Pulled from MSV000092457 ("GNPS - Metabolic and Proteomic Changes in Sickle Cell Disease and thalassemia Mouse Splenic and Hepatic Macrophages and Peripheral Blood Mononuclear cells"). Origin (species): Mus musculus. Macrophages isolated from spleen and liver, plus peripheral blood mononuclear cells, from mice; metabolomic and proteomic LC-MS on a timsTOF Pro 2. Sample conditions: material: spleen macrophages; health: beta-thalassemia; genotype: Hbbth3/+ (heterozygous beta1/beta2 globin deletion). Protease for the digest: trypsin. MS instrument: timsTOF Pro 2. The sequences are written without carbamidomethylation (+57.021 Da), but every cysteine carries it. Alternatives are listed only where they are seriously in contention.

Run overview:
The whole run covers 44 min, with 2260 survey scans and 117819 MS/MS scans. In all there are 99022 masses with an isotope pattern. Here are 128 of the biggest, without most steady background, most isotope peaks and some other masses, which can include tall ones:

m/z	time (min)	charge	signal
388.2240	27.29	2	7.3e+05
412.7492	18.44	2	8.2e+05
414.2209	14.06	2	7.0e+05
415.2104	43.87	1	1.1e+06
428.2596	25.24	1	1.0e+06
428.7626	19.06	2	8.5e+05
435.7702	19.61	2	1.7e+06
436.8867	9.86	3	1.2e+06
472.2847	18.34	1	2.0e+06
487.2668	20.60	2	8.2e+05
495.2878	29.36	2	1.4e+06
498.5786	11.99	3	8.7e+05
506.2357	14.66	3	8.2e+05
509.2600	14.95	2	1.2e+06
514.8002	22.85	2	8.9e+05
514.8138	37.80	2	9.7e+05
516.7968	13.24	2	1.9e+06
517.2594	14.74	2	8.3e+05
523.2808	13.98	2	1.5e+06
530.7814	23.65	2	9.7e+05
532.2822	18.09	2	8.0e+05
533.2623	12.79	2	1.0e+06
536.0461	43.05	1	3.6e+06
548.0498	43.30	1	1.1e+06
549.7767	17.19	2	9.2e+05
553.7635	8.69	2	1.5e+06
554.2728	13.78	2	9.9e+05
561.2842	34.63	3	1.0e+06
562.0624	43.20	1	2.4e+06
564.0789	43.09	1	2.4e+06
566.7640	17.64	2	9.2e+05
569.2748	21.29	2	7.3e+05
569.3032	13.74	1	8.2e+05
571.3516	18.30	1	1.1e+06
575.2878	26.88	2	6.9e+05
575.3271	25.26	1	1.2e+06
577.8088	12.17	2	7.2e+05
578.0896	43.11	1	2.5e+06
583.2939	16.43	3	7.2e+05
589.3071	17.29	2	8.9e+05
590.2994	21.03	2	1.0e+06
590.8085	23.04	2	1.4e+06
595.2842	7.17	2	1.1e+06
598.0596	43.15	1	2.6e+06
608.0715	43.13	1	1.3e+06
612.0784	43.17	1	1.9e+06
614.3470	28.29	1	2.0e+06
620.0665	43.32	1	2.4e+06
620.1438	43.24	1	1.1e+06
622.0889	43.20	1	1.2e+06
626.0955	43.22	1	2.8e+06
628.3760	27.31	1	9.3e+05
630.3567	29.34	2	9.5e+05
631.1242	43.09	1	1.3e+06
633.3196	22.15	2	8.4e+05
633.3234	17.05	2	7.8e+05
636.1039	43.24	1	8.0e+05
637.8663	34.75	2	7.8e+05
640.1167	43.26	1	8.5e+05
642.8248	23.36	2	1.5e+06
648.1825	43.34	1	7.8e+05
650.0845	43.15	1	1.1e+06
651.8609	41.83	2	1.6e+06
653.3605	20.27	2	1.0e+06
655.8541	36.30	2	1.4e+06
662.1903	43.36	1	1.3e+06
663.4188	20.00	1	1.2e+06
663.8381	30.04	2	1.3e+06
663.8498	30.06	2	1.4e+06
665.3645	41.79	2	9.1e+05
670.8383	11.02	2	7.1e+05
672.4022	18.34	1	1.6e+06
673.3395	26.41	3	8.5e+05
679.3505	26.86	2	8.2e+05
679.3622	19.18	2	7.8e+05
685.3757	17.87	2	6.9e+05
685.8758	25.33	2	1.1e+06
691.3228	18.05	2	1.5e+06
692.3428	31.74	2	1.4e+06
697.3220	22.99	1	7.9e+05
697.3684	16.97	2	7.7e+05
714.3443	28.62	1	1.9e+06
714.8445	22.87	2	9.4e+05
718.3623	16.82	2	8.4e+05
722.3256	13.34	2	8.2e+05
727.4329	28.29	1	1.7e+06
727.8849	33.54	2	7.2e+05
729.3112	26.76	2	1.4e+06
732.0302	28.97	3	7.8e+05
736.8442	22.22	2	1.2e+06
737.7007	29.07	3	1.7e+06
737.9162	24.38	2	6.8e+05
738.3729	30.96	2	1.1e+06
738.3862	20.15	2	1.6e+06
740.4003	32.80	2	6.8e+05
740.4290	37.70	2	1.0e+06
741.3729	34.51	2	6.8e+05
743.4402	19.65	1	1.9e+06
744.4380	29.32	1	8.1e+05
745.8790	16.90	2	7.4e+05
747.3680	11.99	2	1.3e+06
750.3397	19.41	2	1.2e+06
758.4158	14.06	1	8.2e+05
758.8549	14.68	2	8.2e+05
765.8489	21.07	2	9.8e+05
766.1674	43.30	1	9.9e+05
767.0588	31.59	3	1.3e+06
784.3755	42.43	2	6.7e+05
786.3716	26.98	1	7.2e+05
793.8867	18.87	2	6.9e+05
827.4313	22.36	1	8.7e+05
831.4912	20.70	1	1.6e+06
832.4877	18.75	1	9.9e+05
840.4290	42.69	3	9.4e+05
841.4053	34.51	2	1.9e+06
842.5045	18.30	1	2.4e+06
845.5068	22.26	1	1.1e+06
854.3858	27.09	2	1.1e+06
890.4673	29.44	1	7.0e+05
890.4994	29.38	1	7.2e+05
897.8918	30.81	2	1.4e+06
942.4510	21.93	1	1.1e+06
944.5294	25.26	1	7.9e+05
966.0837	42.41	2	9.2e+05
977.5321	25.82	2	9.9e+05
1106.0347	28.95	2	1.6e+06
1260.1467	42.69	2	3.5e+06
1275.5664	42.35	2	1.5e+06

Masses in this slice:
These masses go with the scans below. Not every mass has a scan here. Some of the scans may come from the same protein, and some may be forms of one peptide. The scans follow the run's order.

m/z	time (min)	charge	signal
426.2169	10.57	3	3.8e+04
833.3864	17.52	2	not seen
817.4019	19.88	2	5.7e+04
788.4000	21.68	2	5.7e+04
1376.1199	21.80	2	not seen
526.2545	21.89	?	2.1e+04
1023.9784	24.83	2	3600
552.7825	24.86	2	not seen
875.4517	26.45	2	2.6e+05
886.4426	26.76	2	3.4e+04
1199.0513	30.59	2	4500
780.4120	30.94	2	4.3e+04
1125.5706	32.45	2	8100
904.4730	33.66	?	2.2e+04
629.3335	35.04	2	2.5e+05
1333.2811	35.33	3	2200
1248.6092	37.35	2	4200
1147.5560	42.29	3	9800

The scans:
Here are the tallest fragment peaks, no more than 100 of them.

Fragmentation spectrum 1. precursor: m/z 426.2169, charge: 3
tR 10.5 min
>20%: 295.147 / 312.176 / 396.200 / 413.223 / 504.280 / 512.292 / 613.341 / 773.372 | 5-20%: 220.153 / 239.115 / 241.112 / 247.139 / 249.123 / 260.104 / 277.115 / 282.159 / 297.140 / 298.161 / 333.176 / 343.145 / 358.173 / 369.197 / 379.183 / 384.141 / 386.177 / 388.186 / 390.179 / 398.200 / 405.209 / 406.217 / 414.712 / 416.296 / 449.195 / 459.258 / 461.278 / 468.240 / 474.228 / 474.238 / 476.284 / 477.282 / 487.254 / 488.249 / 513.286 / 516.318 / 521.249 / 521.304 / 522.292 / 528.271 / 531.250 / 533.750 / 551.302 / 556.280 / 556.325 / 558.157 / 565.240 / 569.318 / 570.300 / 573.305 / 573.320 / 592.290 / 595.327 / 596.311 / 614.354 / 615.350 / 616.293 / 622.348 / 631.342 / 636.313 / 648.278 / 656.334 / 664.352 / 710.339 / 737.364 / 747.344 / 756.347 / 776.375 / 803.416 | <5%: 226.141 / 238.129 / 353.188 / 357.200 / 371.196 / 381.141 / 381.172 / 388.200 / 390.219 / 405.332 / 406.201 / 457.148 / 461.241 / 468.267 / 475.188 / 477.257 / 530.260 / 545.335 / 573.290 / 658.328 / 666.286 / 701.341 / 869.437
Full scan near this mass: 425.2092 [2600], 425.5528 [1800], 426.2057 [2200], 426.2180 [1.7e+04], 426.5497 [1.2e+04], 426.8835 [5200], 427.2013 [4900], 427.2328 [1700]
Leading candidate: KEFVCTVTHR
Confidence: firm
Marked peaks: 249.123: internal EF-CO, 260.104: internal VC, 277.115: internal EF, 295.147: y2-NH3, 312.176: y2, 388.186: b3-NH3, 396.200: y3-NH3, 405.209: b3, 413.223: y3, 474.238: b8-H2O 2+, 476.284: a4, 487.254: b4-NH3, 504.280: b4, 512.292: y4, 595.327: y5-H2O, 596.311: y5-NH3, 613.341: y5, 747.344: b6-H2O, 756.347: y6-NH3, 773.372: y6

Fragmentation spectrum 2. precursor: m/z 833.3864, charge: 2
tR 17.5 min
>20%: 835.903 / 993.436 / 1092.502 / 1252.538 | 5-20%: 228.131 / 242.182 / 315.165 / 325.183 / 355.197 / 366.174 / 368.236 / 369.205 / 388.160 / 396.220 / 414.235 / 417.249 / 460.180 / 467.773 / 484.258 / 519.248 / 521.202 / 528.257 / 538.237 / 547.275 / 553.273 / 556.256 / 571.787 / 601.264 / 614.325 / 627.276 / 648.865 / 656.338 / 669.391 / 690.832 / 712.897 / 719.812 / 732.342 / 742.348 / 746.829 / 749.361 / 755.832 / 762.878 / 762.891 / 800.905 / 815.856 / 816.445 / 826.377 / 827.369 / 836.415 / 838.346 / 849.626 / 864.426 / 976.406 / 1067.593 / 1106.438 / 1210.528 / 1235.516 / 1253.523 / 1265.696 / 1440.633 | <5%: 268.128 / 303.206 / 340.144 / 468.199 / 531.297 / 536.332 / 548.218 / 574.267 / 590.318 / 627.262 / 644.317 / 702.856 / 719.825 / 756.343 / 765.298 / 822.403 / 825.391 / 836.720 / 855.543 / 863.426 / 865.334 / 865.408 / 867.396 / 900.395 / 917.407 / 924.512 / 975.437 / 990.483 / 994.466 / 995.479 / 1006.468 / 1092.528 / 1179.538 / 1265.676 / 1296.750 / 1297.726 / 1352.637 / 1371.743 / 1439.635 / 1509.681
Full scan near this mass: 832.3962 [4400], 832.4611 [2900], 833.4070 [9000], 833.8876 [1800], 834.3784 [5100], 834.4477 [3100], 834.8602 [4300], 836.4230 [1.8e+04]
Leading candidate: GVASVCVEDW[Dioxidation]NNRK
Confidence: good
Marked peaks: 228.131: b3, 315.165: b4, 396.220: b5-H2O, 414.235: b5, 417.249: y3, 531.297: y4, 538.237: y8-NH3 2+, 556.256: b6-H2O, 574.267: b6, 719.825: y11 2+, 732.342: y5-NH3, 746.829: y12-NH3 2+, 749.361: y5, 917.407: b9, 975.437: y7-H2O, 976.406: y7-NH3, 993.436: y7, 1092.502: y8, 1235.516: y9-NH3, 1252.538: y9, 1509.681: y12

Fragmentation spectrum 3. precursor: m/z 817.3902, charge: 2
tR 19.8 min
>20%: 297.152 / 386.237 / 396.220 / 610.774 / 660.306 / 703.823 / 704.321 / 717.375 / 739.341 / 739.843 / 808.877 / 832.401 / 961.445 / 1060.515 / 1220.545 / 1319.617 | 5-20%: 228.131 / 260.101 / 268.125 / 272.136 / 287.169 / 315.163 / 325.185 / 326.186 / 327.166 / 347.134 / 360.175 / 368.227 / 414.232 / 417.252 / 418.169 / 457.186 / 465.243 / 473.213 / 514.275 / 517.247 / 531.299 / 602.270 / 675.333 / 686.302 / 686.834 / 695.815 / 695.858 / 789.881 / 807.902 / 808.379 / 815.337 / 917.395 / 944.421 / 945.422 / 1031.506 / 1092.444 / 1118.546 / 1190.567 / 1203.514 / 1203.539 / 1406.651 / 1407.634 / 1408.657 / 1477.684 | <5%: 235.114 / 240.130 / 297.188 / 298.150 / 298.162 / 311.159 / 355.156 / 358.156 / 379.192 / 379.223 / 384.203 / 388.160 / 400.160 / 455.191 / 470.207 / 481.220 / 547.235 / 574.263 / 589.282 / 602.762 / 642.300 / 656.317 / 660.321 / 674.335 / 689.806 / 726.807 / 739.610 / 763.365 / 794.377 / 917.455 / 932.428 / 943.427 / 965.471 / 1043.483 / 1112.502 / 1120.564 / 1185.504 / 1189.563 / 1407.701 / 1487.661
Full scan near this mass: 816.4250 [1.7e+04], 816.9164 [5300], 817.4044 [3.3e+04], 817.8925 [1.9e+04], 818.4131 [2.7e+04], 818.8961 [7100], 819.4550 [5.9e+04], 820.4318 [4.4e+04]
Compared with scan 2, this peptide measures about 31.99 Da lighter. Shared peaks include that scan's b3, b4, b5, b6, b9, y3 and y4. Moved by the same mass, divided by the ion's charge: scan 2's y5 to 717.375, y7 to 961.445, y8 to 1060.515, y9 to 1220.545, y11 2+ to 703.823.
Leading candidate: GVASVCVEDWNNRK
Confidence: firm
Marked peaks: 228.131: b3, 287.169: a4, 297.152: b4-H2O, 315.163: b4, 347.134: internal SVC, 386.237: a5, 396.220: b5-H2O, 414.232: b5, 417.252: y3, 481.220: y7 2+, 514.275: y4-NH3, 531.299: y4, 574.263: b6, 602.270: y9-NH3 2+, 610.774: y9 2+, 660.306: y10 2+, 703.823: y11 2+, 704.321: y11 2+ M+1, 717.375: y5, 739.341: y12 2+, 739.843: y12 2+ M+1, 808.379: precursor-H2O 2+, 808.877: precursor-NH3 2+, 832.401: y6, 917.395: b9, 943.427: y7-H2O, 944.421: y7-NH3, 961.445: y7, 1043.483: y8-NH3, 1060.515: y8, 1203.514: y9-NH3, 1220.545: y9, 1319.617: y10, 1406.651: y11, 1477.684: y12, 1487.661: b13

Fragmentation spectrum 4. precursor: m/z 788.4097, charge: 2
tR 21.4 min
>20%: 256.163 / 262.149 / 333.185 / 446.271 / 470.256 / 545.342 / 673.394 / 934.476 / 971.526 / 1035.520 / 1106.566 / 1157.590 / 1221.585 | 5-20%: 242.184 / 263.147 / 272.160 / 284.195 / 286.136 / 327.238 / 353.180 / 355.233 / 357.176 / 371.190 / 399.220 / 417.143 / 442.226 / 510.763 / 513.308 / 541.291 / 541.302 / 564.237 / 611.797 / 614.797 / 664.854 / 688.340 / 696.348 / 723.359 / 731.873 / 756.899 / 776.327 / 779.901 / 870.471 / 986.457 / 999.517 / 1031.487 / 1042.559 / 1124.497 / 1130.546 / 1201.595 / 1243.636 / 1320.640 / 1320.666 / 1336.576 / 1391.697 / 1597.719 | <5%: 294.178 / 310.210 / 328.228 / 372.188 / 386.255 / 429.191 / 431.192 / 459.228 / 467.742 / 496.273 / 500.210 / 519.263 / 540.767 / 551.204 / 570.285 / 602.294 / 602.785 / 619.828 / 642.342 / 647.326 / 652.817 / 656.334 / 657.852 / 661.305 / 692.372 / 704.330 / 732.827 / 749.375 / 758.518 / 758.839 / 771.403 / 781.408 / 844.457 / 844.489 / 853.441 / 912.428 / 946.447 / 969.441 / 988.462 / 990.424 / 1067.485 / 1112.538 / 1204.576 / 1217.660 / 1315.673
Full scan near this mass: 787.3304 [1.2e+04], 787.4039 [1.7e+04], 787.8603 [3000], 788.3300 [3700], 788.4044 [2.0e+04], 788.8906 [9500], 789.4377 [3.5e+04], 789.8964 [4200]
Leading candidate: LAAVDATM[Oxidation]NQVLASR
Confidence: firm
Marked peaks: 256.163: b3, 262.149: y2, 272.160: internal LAS, 284.195: internal VLA, 327.238: a4, 333.185: y3, 355.233: b4, 357.176: internal AAVD, 446.271: y4, 459.228: y8-NH3 2+, 467.742: y8 2+, 470.256: b5, 541.302: b6, 545.342: y5, 602.294: y11-H2O 2+, 602.785: y11-NH3 2+, 642.342: b7, 673.394: y6, 696.348: y13 2+, 723.359: y14-NH3 2+, 731.873: y14 2+, 779.901: precursor-NH3 2+, 870.471: y8-CH4SO, 934.476: y8, 971.526: y9-CH4SO, 1031.487: b10, 1035.520: y9, 1042.559: y10-CH4SO, 1106.566: y10, 1112.538: b11-H2O, 1130.546: b11, 1157.590: y11-CH4SO, 1204.576: y11-NH3, 1221.585: y11, 1243.636: b12, 1320.666: y12, 1391.697: y13

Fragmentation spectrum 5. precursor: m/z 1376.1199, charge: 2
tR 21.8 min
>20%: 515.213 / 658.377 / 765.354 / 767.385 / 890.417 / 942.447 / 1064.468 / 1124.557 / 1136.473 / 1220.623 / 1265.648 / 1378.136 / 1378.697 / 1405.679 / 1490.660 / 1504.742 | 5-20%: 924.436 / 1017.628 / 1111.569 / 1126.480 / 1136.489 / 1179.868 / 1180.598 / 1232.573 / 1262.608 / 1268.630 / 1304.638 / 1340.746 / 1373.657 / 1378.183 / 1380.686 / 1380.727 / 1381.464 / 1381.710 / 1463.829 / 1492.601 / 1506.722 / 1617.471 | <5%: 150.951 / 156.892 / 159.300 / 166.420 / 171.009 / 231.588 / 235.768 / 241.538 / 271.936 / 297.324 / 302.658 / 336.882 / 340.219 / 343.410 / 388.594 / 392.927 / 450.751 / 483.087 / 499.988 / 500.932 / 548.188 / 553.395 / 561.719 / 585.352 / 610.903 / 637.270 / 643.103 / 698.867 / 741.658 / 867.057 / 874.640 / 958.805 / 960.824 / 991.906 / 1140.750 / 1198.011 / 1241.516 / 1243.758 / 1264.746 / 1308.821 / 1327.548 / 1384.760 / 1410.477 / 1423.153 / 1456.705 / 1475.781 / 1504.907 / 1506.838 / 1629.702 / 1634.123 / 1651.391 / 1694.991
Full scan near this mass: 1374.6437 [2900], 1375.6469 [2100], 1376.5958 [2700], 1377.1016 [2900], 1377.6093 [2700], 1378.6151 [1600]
Leading candidate: unidentified

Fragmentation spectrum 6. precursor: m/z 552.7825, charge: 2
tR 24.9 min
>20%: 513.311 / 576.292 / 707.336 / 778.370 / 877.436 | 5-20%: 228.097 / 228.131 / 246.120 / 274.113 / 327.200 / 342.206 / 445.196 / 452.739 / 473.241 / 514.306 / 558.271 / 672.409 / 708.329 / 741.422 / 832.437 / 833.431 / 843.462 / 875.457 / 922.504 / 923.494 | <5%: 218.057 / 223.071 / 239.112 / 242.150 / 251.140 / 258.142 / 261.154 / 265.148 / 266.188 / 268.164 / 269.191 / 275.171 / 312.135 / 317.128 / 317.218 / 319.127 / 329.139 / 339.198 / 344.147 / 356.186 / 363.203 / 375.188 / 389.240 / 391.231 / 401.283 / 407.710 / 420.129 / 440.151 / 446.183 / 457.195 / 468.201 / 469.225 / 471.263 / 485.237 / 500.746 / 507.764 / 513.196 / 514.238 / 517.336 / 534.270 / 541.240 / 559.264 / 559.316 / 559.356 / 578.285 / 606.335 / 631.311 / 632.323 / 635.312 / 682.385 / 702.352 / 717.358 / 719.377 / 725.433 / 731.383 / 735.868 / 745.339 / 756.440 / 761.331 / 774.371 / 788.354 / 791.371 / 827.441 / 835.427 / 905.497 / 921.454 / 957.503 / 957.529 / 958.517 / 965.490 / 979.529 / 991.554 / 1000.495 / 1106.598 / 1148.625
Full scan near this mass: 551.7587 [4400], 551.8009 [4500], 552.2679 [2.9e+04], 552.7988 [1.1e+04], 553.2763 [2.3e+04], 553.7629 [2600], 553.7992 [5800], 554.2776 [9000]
Leading candidate: NLVAMGCLAR
Confidence: good
Marked peaks: 228.131: b2, 327.200: b3, 559.264: y5-NH3, 576.292: y5, 707.336: y6, 761.331: y7-NH3, 778.370: y7, 877.436: y8

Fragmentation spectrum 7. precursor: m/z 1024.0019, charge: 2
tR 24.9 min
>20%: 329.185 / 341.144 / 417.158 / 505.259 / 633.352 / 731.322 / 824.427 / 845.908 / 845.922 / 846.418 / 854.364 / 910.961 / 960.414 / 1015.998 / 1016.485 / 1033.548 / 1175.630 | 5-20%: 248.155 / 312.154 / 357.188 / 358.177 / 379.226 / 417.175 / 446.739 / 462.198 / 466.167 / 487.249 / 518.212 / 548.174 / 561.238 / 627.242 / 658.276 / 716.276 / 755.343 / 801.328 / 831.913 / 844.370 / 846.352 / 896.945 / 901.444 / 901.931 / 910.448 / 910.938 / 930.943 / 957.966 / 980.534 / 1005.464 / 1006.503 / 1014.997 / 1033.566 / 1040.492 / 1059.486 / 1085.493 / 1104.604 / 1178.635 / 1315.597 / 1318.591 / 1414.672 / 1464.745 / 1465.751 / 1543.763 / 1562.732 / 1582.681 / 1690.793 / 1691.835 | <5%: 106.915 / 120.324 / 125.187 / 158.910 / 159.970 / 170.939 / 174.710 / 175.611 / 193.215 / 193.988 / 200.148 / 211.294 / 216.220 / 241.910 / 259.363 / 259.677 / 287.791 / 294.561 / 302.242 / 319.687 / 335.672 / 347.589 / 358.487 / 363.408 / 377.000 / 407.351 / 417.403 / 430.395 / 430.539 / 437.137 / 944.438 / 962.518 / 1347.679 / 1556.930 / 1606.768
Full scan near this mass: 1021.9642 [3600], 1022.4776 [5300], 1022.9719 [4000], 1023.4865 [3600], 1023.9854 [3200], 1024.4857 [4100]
Leading candidate: NLEPEW[Dioxidation]AAAATEVKEQTK
Confidence: good
Marked peaks: 329.185: a3, 487.249: y4-H2O, 505.259: y4, 633.352: y5, 801.328: b6, 845.922: y15 2+, 846.418: y15 2+ M+1, 854.364: b7-H2O, 901.444: y16-H2O 2+, 901.931: y16-NH3 2+, 910.448: y16 2+, 957.966: y17-H2O 2+, 962.518: y8, 1014.997: precursor-H2O 2+, 1033.548: y9, 1085.493: b10, 1104.604: y10, 1175.630: y11, 1315.597: b12, 1414.672: b13, 1464.745: y13

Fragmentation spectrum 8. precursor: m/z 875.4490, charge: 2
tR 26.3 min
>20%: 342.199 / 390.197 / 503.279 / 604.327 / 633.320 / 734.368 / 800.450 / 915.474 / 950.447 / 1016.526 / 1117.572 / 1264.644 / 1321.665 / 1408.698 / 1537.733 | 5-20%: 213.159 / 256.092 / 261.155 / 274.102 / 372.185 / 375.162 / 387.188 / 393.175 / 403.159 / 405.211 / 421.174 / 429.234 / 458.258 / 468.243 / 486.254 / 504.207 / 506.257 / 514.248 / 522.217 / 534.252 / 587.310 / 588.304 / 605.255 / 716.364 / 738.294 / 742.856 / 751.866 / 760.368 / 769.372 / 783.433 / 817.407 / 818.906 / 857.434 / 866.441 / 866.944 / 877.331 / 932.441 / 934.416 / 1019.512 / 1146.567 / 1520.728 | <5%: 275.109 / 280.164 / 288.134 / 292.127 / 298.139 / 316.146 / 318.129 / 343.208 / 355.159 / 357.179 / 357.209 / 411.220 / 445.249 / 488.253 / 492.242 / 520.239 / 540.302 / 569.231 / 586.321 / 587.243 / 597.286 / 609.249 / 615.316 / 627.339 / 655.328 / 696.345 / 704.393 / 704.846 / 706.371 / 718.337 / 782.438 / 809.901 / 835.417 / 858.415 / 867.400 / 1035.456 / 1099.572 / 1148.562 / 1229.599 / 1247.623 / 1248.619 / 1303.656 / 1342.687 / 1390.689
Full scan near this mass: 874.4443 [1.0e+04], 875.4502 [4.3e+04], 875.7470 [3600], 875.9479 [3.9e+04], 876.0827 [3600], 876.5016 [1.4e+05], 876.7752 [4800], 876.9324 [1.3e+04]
Leading candidate: LVESGFTTDPVTIENK
Confidence: firm
Marked peaks: 213.159: b2, 256.092: internal ESG-H2O, 261.155: y2, 274.102: internal ESG, 292.127: internal SGF, 318.129: internal TTD, 342.199: b3, 372.185: y3-H2O, 390.197: y3, 393.175: internal SGFT, 411.220: b4-H2O, 421.174: internal ESGF, 429.234: b4, 458.258: a5, 468.243: b5-H2O, 486.254: b5, 503.279: y4, 540.302: internal PVTIE, 586.321: y5-H2O, 587.310: y5-NH3, 604.327: y5, 615.316: b6-H2O, 633.320: b6, 696.345: y13-NH3 2+, 704.846: y13 2+, 706.371: a7, 716.364: b7-H2O, 734.368: b7, 760.368: y14-H2O 2+, 769.372: y14 2+, 782.438: y7-H2O, 783.433: y7-NH3, 800.450: y7, 809.901: y15-H2O 2+, 817.407: b8-H2O, 818.906: y15 2+, 835.417: b8, 866.441: precursor-H2O 2+, 866.944: precursor-NH3 2+, 915.474: y8, 932.441: b9-H2O, 950.447: b9, 1016.526: y9, 1099.572: y10-H2O, 1117.572: y10, 1146.567: b11, 1229.599: b12-H2O, 1247.623: b12, 1248.619: b12 M+1, 1264.644: y11, 1303.656: y12-H2O, 1321.665: y12, 1342.687: b13-H2O, 1390.689: y13-H2O, 1408.698: y13, 1520.728: y14-NH3, 1537.733: y14

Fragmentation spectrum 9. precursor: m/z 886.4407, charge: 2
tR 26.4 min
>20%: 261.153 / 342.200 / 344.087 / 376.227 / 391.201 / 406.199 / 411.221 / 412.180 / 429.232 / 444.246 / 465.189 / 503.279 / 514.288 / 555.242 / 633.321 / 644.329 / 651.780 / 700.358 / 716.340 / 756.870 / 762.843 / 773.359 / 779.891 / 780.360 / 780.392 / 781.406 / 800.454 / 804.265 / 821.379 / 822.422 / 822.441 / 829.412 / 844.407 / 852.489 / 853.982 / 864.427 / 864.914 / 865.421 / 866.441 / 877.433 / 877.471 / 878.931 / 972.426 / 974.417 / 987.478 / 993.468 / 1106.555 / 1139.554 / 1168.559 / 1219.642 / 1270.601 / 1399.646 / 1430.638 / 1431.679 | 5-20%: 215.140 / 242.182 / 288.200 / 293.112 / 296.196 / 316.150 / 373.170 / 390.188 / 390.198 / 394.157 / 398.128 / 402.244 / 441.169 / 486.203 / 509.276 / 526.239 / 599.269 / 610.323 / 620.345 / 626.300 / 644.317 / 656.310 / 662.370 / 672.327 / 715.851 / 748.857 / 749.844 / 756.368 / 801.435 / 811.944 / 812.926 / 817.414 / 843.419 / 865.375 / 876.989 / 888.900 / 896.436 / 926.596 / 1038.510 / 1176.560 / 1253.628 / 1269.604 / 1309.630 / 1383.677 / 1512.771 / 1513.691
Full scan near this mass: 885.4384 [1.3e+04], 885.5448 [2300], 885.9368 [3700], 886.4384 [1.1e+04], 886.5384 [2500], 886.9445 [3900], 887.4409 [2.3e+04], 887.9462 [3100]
Relative to scan 8, the neutral mass is about 21.98 Da heavier. The peaks in common include scan 8's b3, b4, b6, y2, y3, y4 and y7. Shifted by that mass: scan 8's b9 to 972.426, b11 to 1168.559, b12 to 1269.604, y9 to 1038.510, y10 to 1139.554.
Leading candidate: LVESGFTTDPVTIENK with a sodium ion in place of a proton (+21.982 Da); the site is not settled
Confidence: good
Marked peaks: 261.153: y2, 316.150: internal VES, 342.200: b3, 373.170: y3-NH3, 390.198: y3, 411.221: b4-H2O, 429.232: b4, 503.279: y4, 633.321: b6, 672.327: y12 2+, 715.851: y13 2+, 780.360: y14 2+, 800.454: y7, 817.414: b8-H2O, 821.379: y15-NH3 2+, 877.433: precursor-H2O 2+, 972.426: b9, 1038.510: y9, 1139.554: y10, 1168.559: b11, 1269.604: b12, 1270.601: b12 M+1

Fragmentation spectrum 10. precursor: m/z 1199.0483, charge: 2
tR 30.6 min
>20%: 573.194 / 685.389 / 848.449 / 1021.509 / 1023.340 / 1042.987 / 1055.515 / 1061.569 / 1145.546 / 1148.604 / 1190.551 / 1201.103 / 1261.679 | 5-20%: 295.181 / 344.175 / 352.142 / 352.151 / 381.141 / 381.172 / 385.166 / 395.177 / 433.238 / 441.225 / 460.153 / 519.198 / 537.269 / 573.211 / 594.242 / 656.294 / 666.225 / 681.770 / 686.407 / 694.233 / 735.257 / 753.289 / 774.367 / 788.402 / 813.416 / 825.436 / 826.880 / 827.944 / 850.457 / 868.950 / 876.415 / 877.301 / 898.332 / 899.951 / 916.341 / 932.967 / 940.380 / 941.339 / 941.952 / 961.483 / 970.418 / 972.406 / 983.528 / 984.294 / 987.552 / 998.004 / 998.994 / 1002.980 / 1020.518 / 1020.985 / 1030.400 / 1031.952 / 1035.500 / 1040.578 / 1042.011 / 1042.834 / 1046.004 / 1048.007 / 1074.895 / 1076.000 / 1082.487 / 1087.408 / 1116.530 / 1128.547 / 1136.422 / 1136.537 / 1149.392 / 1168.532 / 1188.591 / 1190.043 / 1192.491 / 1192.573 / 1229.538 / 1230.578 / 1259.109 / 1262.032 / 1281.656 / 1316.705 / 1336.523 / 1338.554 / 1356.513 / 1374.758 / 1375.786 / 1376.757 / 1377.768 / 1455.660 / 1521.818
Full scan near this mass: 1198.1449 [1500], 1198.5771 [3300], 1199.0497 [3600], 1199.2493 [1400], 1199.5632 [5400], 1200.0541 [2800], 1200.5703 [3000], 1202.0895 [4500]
Leading candidate: STGKPTLYNVSLIM[Dioxidation]SDTGGTCY
Confidence: speculative
Marked peaks: 685.389: b7, 848.449: b8, 1023.340: y9, 1061.569: b10, 1136.422: y10, 1148.604: b11, 1190.043: precursor-H2O 2+, 1190.551: precursor-NH3 2+, 1261.679: b12, 1336.523: y12, 1374.758: b13

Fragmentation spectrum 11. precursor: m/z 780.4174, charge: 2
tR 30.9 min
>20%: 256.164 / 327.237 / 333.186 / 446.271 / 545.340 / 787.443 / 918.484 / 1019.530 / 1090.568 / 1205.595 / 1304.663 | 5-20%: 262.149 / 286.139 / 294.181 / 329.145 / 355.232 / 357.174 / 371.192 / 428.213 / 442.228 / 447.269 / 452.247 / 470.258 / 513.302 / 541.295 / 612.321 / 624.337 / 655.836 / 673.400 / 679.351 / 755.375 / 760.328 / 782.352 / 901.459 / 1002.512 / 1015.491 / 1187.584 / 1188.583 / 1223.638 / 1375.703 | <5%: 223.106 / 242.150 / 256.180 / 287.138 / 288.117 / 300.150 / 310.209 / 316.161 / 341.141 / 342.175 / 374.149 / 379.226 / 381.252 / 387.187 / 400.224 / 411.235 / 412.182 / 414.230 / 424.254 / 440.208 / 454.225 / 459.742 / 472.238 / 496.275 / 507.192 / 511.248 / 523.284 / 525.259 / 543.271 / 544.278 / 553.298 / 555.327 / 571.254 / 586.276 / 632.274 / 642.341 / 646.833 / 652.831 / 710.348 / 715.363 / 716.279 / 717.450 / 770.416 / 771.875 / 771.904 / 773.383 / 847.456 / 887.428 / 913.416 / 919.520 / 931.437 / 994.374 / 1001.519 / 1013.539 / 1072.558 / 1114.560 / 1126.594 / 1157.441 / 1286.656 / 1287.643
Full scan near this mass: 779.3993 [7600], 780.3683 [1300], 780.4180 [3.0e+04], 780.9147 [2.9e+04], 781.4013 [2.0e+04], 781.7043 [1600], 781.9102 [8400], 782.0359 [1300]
Against scan 4, the neutral mass is about 15.98 Da lighter. Recurring here: scan 4's b5, b6, b7, y2, y3, y4, y5 and y6. Shifted by that mass, divided by the ion's charge: that scan's b10 to 1015.491, b11 to 1114.560, y8 to 918.484, y8 2+ to 459.742, y9 to 1019.530.
Leading candidate: LAAVDATMNQVLASR
Confidence: firm
Marked peaks: 242.150: internal AAV, 256.164: b3, 262.149: y2, 286.139: internal AVD, 288.117: internal DAT, 316.161: y3-NH3, 327.237: a4, 333.186: y3, 342.175: internal NQV, 355.232: b4, 357.174: internal AAVD, 374.149: internal MNQ, 387.187: internal VDAT, 446.271: y4, 452.247: b5-H2O, 459.742: y8 2+, 470.258: b5, 513.302: a6, 523.284: b6-H2O, 541.295: b6, 545.340: y5, 624.337: b7-H2O, 642.341: b7, 652.831: y12 2+, 673.400: y6, 679.351: y13-H2O 2+, 715.363: y14-NH3 2+, 755.375: b8-H2O, 770.416: y7-NH3, 771.904: precursor-NH3 2+, 773.383: b8, 787.443: y7, 887.428: b9, 901.459: y8-NH3, 918.484: y8, 1001.519: y9-H2O, 1002.512: y9-NH3, 1015.491: b10, 1019.530: y9, 1072.558: y10-H2O, 1090.568: y10, 1114.560: b11, 1187.584: y11-H2O, 1188.583: y11-NH3, 1205.595: y11, 1286.656: y12-H2O, 1287.643: y12-NH3, 1304.663: y12, 1375.703: y13

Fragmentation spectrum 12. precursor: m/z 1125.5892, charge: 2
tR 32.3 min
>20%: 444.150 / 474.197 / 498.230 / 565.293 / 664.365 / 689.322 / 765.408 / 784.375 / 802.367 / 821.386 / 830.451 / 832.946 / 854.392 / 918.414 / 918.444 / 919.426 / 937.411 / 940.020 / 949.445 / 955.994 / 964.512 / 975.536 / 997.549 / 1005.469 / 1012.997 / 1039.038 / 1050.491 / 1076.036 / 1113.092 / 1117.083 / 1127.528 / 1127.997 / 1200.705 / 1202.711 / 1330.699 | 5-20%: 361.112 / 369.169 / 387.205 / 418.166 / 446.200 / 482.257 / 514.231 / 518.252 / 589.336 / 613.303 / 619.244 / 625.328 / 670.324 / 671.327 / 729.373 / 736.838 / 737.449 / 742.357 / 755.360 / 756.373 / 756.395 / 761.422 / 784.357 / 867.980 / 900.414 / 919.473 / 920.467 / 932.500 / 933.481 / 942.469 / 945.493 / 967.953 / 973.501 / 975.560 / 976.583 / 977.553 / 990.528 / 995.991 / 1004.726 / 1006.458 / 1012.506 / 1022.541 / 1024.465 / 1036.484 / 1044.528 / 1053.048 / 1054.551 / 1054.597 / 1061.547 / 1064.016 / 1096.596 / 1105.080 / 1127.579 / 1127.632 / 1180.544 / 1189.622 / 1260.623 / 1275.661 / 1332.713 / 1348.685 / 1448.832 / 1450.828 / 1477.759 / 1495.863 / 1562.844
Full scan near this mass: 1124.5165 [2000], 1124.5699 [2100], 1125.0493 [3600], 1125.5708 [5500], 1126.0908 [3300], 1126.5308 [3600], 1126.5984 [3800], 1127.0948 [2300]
Leading candidate: LICEATNFTPKPITVSW[Dioxidation]LK
Confidence: good
Marked peaks: 387.205: b3, 498.230: b4-H2O, 565.293: y4, 664.365: y5, 670.324: b6-H2O, 765.408: y6, 784.357: b7-H2O, 802.367: b7, 867.980: y15 2+, 932.500: y16 2+, 949.445: b8, 975.560: y8, 995.991: b17 2+, 1012.506: y17 2+, 1050.491: b9, 1117.083: precursor-NH3 2+, 1200.705: y10, 1275.661: b11, 1448.832: y12, 1562.844: y13

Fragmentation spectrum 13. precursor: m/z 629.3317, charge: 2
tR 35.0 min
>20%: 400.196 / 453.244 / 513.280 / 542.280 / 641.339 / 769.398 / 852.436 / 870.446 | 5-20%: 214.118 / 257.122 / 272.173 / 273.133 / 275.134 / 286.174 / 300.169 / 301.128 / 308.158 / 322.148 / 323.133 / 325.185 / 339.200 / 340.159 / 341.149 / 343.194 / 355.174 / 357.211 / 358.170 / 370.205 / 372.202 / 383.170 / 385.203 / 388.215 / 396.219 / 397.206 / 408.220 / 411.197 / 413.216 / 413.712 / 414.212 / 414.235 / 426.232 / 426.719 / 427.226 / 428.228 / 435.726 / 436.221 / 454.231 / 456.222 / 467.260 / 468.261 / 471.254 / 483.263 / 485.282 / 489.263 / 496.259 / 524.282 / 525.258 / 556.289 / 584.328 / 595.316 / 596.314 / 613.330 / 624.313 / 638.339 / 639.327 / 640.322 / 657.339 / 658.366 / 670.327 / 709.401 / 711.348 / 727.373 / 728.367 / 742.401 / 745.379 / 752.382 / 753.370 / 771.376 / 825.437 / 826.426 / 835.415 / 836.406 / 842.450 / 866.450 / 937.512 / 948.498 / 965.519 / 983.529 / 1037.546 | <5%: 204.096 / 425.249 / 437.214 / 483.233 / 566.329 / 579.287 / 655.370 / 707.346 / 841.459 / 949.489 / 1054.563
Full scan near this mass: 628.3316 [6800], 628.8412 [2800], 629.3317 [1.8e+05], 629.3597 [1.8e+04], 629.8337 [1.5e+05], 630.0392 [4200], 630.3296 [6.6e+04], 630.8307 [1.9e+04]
Leading candidate: RDAGRGGVAWGR
Confidence: fair
Marked peaks: 383.170: b4-NH3, 385.203: b8 2+, 400.196: b4, 489.263: y4, 542.280: b11 2+, 556.289: b5, 595.316: b6-H2O, 670.327: b7, 752.382: b8-NH3, 769.398: b8, 841.459: y8-NH3

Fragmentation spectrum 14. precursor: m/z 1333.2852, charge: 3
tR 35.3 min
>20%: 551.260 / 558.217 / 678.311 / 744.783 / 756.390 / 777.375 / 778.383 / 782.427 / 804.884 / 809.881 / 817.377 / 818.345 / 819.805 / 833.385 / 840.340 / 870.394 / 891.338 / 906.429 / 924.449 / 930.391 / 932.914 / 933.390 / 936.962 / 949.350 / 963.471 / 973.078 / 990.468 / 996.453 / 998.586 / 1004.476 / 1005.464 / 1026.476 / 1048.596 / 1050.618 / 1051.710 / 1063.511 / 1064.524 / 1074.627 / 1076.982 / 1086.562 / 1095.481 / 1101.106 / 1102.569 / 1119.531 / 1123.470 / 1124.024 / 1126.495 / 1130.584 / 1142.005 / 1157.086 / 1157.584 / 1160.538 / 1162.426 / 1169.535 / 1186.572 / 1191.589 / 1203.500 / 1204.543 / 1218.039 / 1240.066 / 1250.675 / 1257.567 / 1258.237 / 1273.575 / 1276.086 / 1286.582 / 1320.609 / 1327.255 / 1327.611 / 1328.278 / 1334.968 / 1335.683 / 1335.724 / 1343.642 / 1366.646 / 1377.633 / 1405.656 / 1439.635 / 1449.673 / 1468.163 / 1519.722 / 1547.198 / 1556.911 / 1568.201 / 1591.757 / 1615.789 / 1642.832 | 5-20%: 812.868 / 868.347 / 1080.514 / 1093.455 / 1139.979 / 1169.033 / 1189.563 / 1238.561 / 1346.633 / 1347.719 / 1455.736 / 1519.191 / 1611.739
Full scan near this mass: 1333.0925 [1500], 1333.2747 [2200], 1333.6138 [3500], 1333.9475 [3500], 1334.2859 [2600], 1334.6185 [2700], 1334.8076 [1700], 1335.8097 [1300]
Leading candidate: LDPQLQLHCSDEIANLCAEEAAAQEQTGQVEECLK
Confidence: good
Marked peaks: 678.311: y5, 777.375: y6, 924.449: b16 2+, 1004.476: b17 2+, 1063.511: y9, 1064.524: y9 M+1, 1095.481: b19-H2O 2+, 1169.033: b20 2+, 1169.535: b20 2+ M+1, 1191.589: y10, 1204.543: b21 2+, 1240.066: b22 2+, 1320.609: y11, 1327.255: precursor-H2O 3+, 1327.611: precursor-NH3 3+, 1468.163: b26 2+, 1519.722: y13, 1547.198: b28 2+

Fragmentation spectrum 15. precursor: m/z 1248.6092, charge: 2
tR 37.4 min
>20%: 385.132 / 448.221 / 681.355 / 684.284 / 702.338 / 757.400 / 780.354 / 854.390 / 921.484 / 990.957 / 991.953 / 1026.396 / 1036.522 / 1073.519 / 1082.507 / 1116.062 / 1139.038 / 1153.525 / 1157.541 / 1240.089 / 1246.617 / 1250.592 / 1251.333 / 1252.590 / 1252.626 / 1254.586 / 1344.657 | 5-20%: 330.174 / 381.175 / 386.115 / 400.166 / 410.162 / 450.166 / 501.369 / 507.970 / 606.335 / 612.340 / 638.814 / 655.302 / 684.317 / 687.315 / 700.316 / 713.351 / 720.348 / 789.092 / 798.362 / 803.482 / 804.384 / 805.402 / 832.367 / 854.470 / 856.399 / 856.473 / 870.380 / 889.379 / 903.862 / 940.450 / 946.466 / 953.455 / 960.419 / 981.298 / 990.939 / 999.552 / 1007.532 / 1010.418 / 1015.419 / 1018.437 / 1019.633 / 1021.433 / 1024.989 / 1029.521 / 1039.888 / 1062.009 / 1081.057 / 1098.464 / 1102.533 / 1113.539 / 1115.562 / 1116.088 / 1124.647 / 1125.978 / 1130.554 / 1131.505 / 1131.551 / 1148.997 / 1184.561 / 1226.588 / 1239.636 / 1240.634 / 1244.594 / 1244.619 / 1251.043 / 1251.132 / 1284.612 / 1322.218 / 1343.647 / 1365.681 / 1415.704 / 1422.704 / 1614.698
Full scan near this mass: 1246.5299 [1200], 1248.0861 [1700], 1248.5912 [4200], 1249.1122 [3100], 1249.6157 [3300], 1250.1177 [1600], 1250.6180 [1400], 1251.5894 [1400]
Leading candidate: LAENSASSEELLVAEVGISDYGDK
Confidence: good
Marked peaks: 655.302: b7-H2O, 684.284: y6, 780.354: y7-NH3, 854.390: y8, 889.379: b9, 953.455: y9, 1018.437: b10, 1082.507: y10, 1131.505: b11, 1153.525: y11, 1226.588: b12-H2O, 1240.089: precursor-NH3 2+, 1244.594: b12, 1252.590: y12, 1343.647: b13, 1365.681: y13

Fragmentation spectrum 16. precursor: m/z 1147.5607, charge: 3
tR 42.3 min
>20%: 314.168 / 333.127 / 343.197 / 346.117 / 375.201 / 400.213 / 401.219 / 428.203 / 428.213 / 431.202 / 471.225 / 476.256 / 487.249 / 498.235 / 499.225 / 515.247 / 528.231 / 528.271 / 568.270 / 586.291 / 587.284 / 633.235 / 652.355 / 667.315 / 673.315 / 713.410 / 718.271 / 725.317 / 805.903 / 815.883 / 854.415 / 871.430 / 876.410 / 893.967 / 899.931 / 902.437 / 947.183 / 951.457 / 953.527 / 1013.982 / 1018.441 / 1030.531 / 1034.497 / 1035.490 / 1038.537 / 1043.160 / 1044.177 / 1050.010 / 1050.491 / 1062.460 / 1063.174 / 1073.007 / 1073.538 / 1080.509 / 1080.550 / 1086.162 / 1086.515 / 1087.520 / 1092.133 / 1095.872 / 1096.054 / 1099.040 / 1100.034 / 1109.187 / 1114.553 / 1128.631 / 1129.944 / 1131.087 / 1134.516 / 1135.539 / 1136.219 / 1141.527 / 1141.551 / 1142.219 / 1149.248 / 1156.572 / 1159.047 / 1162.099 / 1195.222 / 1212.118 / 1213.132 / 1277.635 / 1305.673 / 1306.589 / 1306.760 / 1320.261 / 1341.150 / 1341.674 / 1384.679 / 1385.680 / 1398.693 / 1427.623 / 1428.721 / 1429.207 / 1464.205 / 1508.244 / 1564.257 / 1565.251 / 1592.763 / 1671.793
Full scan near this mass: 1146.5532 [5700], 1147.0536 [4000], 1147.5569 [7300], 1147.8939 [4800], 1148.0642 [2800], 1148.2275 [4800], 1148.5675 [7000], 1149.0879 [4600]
Leading candidate: LAENSASSEELLVAEVGISDYGDKLNMELSEK
Confidence: good
Marked peaks: 314.168: b3, 428.213: b4, 487.249: a5, 515.247: b5, 568.270: b6-H2O, 586.291: b6, 673.315: b7, 871.430: y15 2+, 899.931: y16 2+, 1013.982: y18 2+, 1018.441: b10, 1099.040: y20 2+, 1141.551: precursor-H2O 3+, 1212.118: y22 2+, 1341.150: y24 2+, 1384.679: y25 2+, 1564.257: y29 2+

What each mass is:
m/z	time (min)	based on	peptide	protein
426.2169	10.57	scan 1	KEFVCTVTHR	Ighm
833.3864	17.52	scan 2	GVASVCVEDW[Dioxidation]NNRK	Ighm
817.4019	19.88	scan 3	GVASVCVEDWNNRK	Ighm
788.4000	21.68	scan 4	LAAVDATM[Oxidation]NQVLASR	a variant or close relative of Pdia6
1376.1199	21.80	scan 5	no label	-
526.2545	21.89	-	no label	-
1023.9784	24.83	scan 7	NLEPEW[Dioxidation]AAAATEVKEQTK	Pdia6
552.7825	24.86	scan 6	NLVAMGCLAR	Ighm
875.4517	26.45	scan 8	LVESGFTTDPVTIENK	Ighm
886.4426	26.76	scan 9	LVESGFTTDPVTIENK with a sodium ion in place of a proton (+21.982 Da) (unlocalised)	Ighm
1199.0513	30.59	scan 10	STGKPTLYNVSLIM[Dioxidation]SDTGGTCY (only a guess)	Ighm, if the peptide is right
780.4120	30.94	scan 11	LAAVDATMNQVLASR	a variant or close relative of Pdia6
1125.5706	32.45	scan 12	LICEATNFTPKPITVSW[Dioxidation]LK	Ighm
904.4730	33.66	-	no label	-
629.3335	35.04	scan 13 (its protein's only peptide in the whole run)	RDAGRGGVAWGR (uncertain)	Uncharacterized protein (Q3U3G9), if the peptide is right (rests on one peptide)
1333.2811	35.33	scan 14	LDPQLQLHCSDEIANLCAEEAAAQEQTGQVEECLK	Glg1
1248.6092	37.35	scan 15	LAENSASSEELLVAEVGISDYGDK	Erp29
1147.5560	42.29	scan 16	LAENSASSEELLVAEVGISDYGDKLNMELSEK	Erp29

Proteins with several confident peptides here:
- Scans 1, 2, 3, 6, 8, 9 and 12: 5 peptides of Immunoglobulin heavy constant mu (Ighm, P01872). These scans cover residues 21-30, 133-151, 155-170 and 287-309 of its 454 residues. Scan 10 may belong here too.
- Scans 4, 7 and 11: 2 peptides of Protein disulfide-isomerase A6 (Pdia6, Q922R8) or of its close relatives.
- Scans 15 and 16: 2 peptides of Endoplasmic reticulum resident protein 29 (Erp29, P57759). These scans cover residues 78-109 of its 262 residues.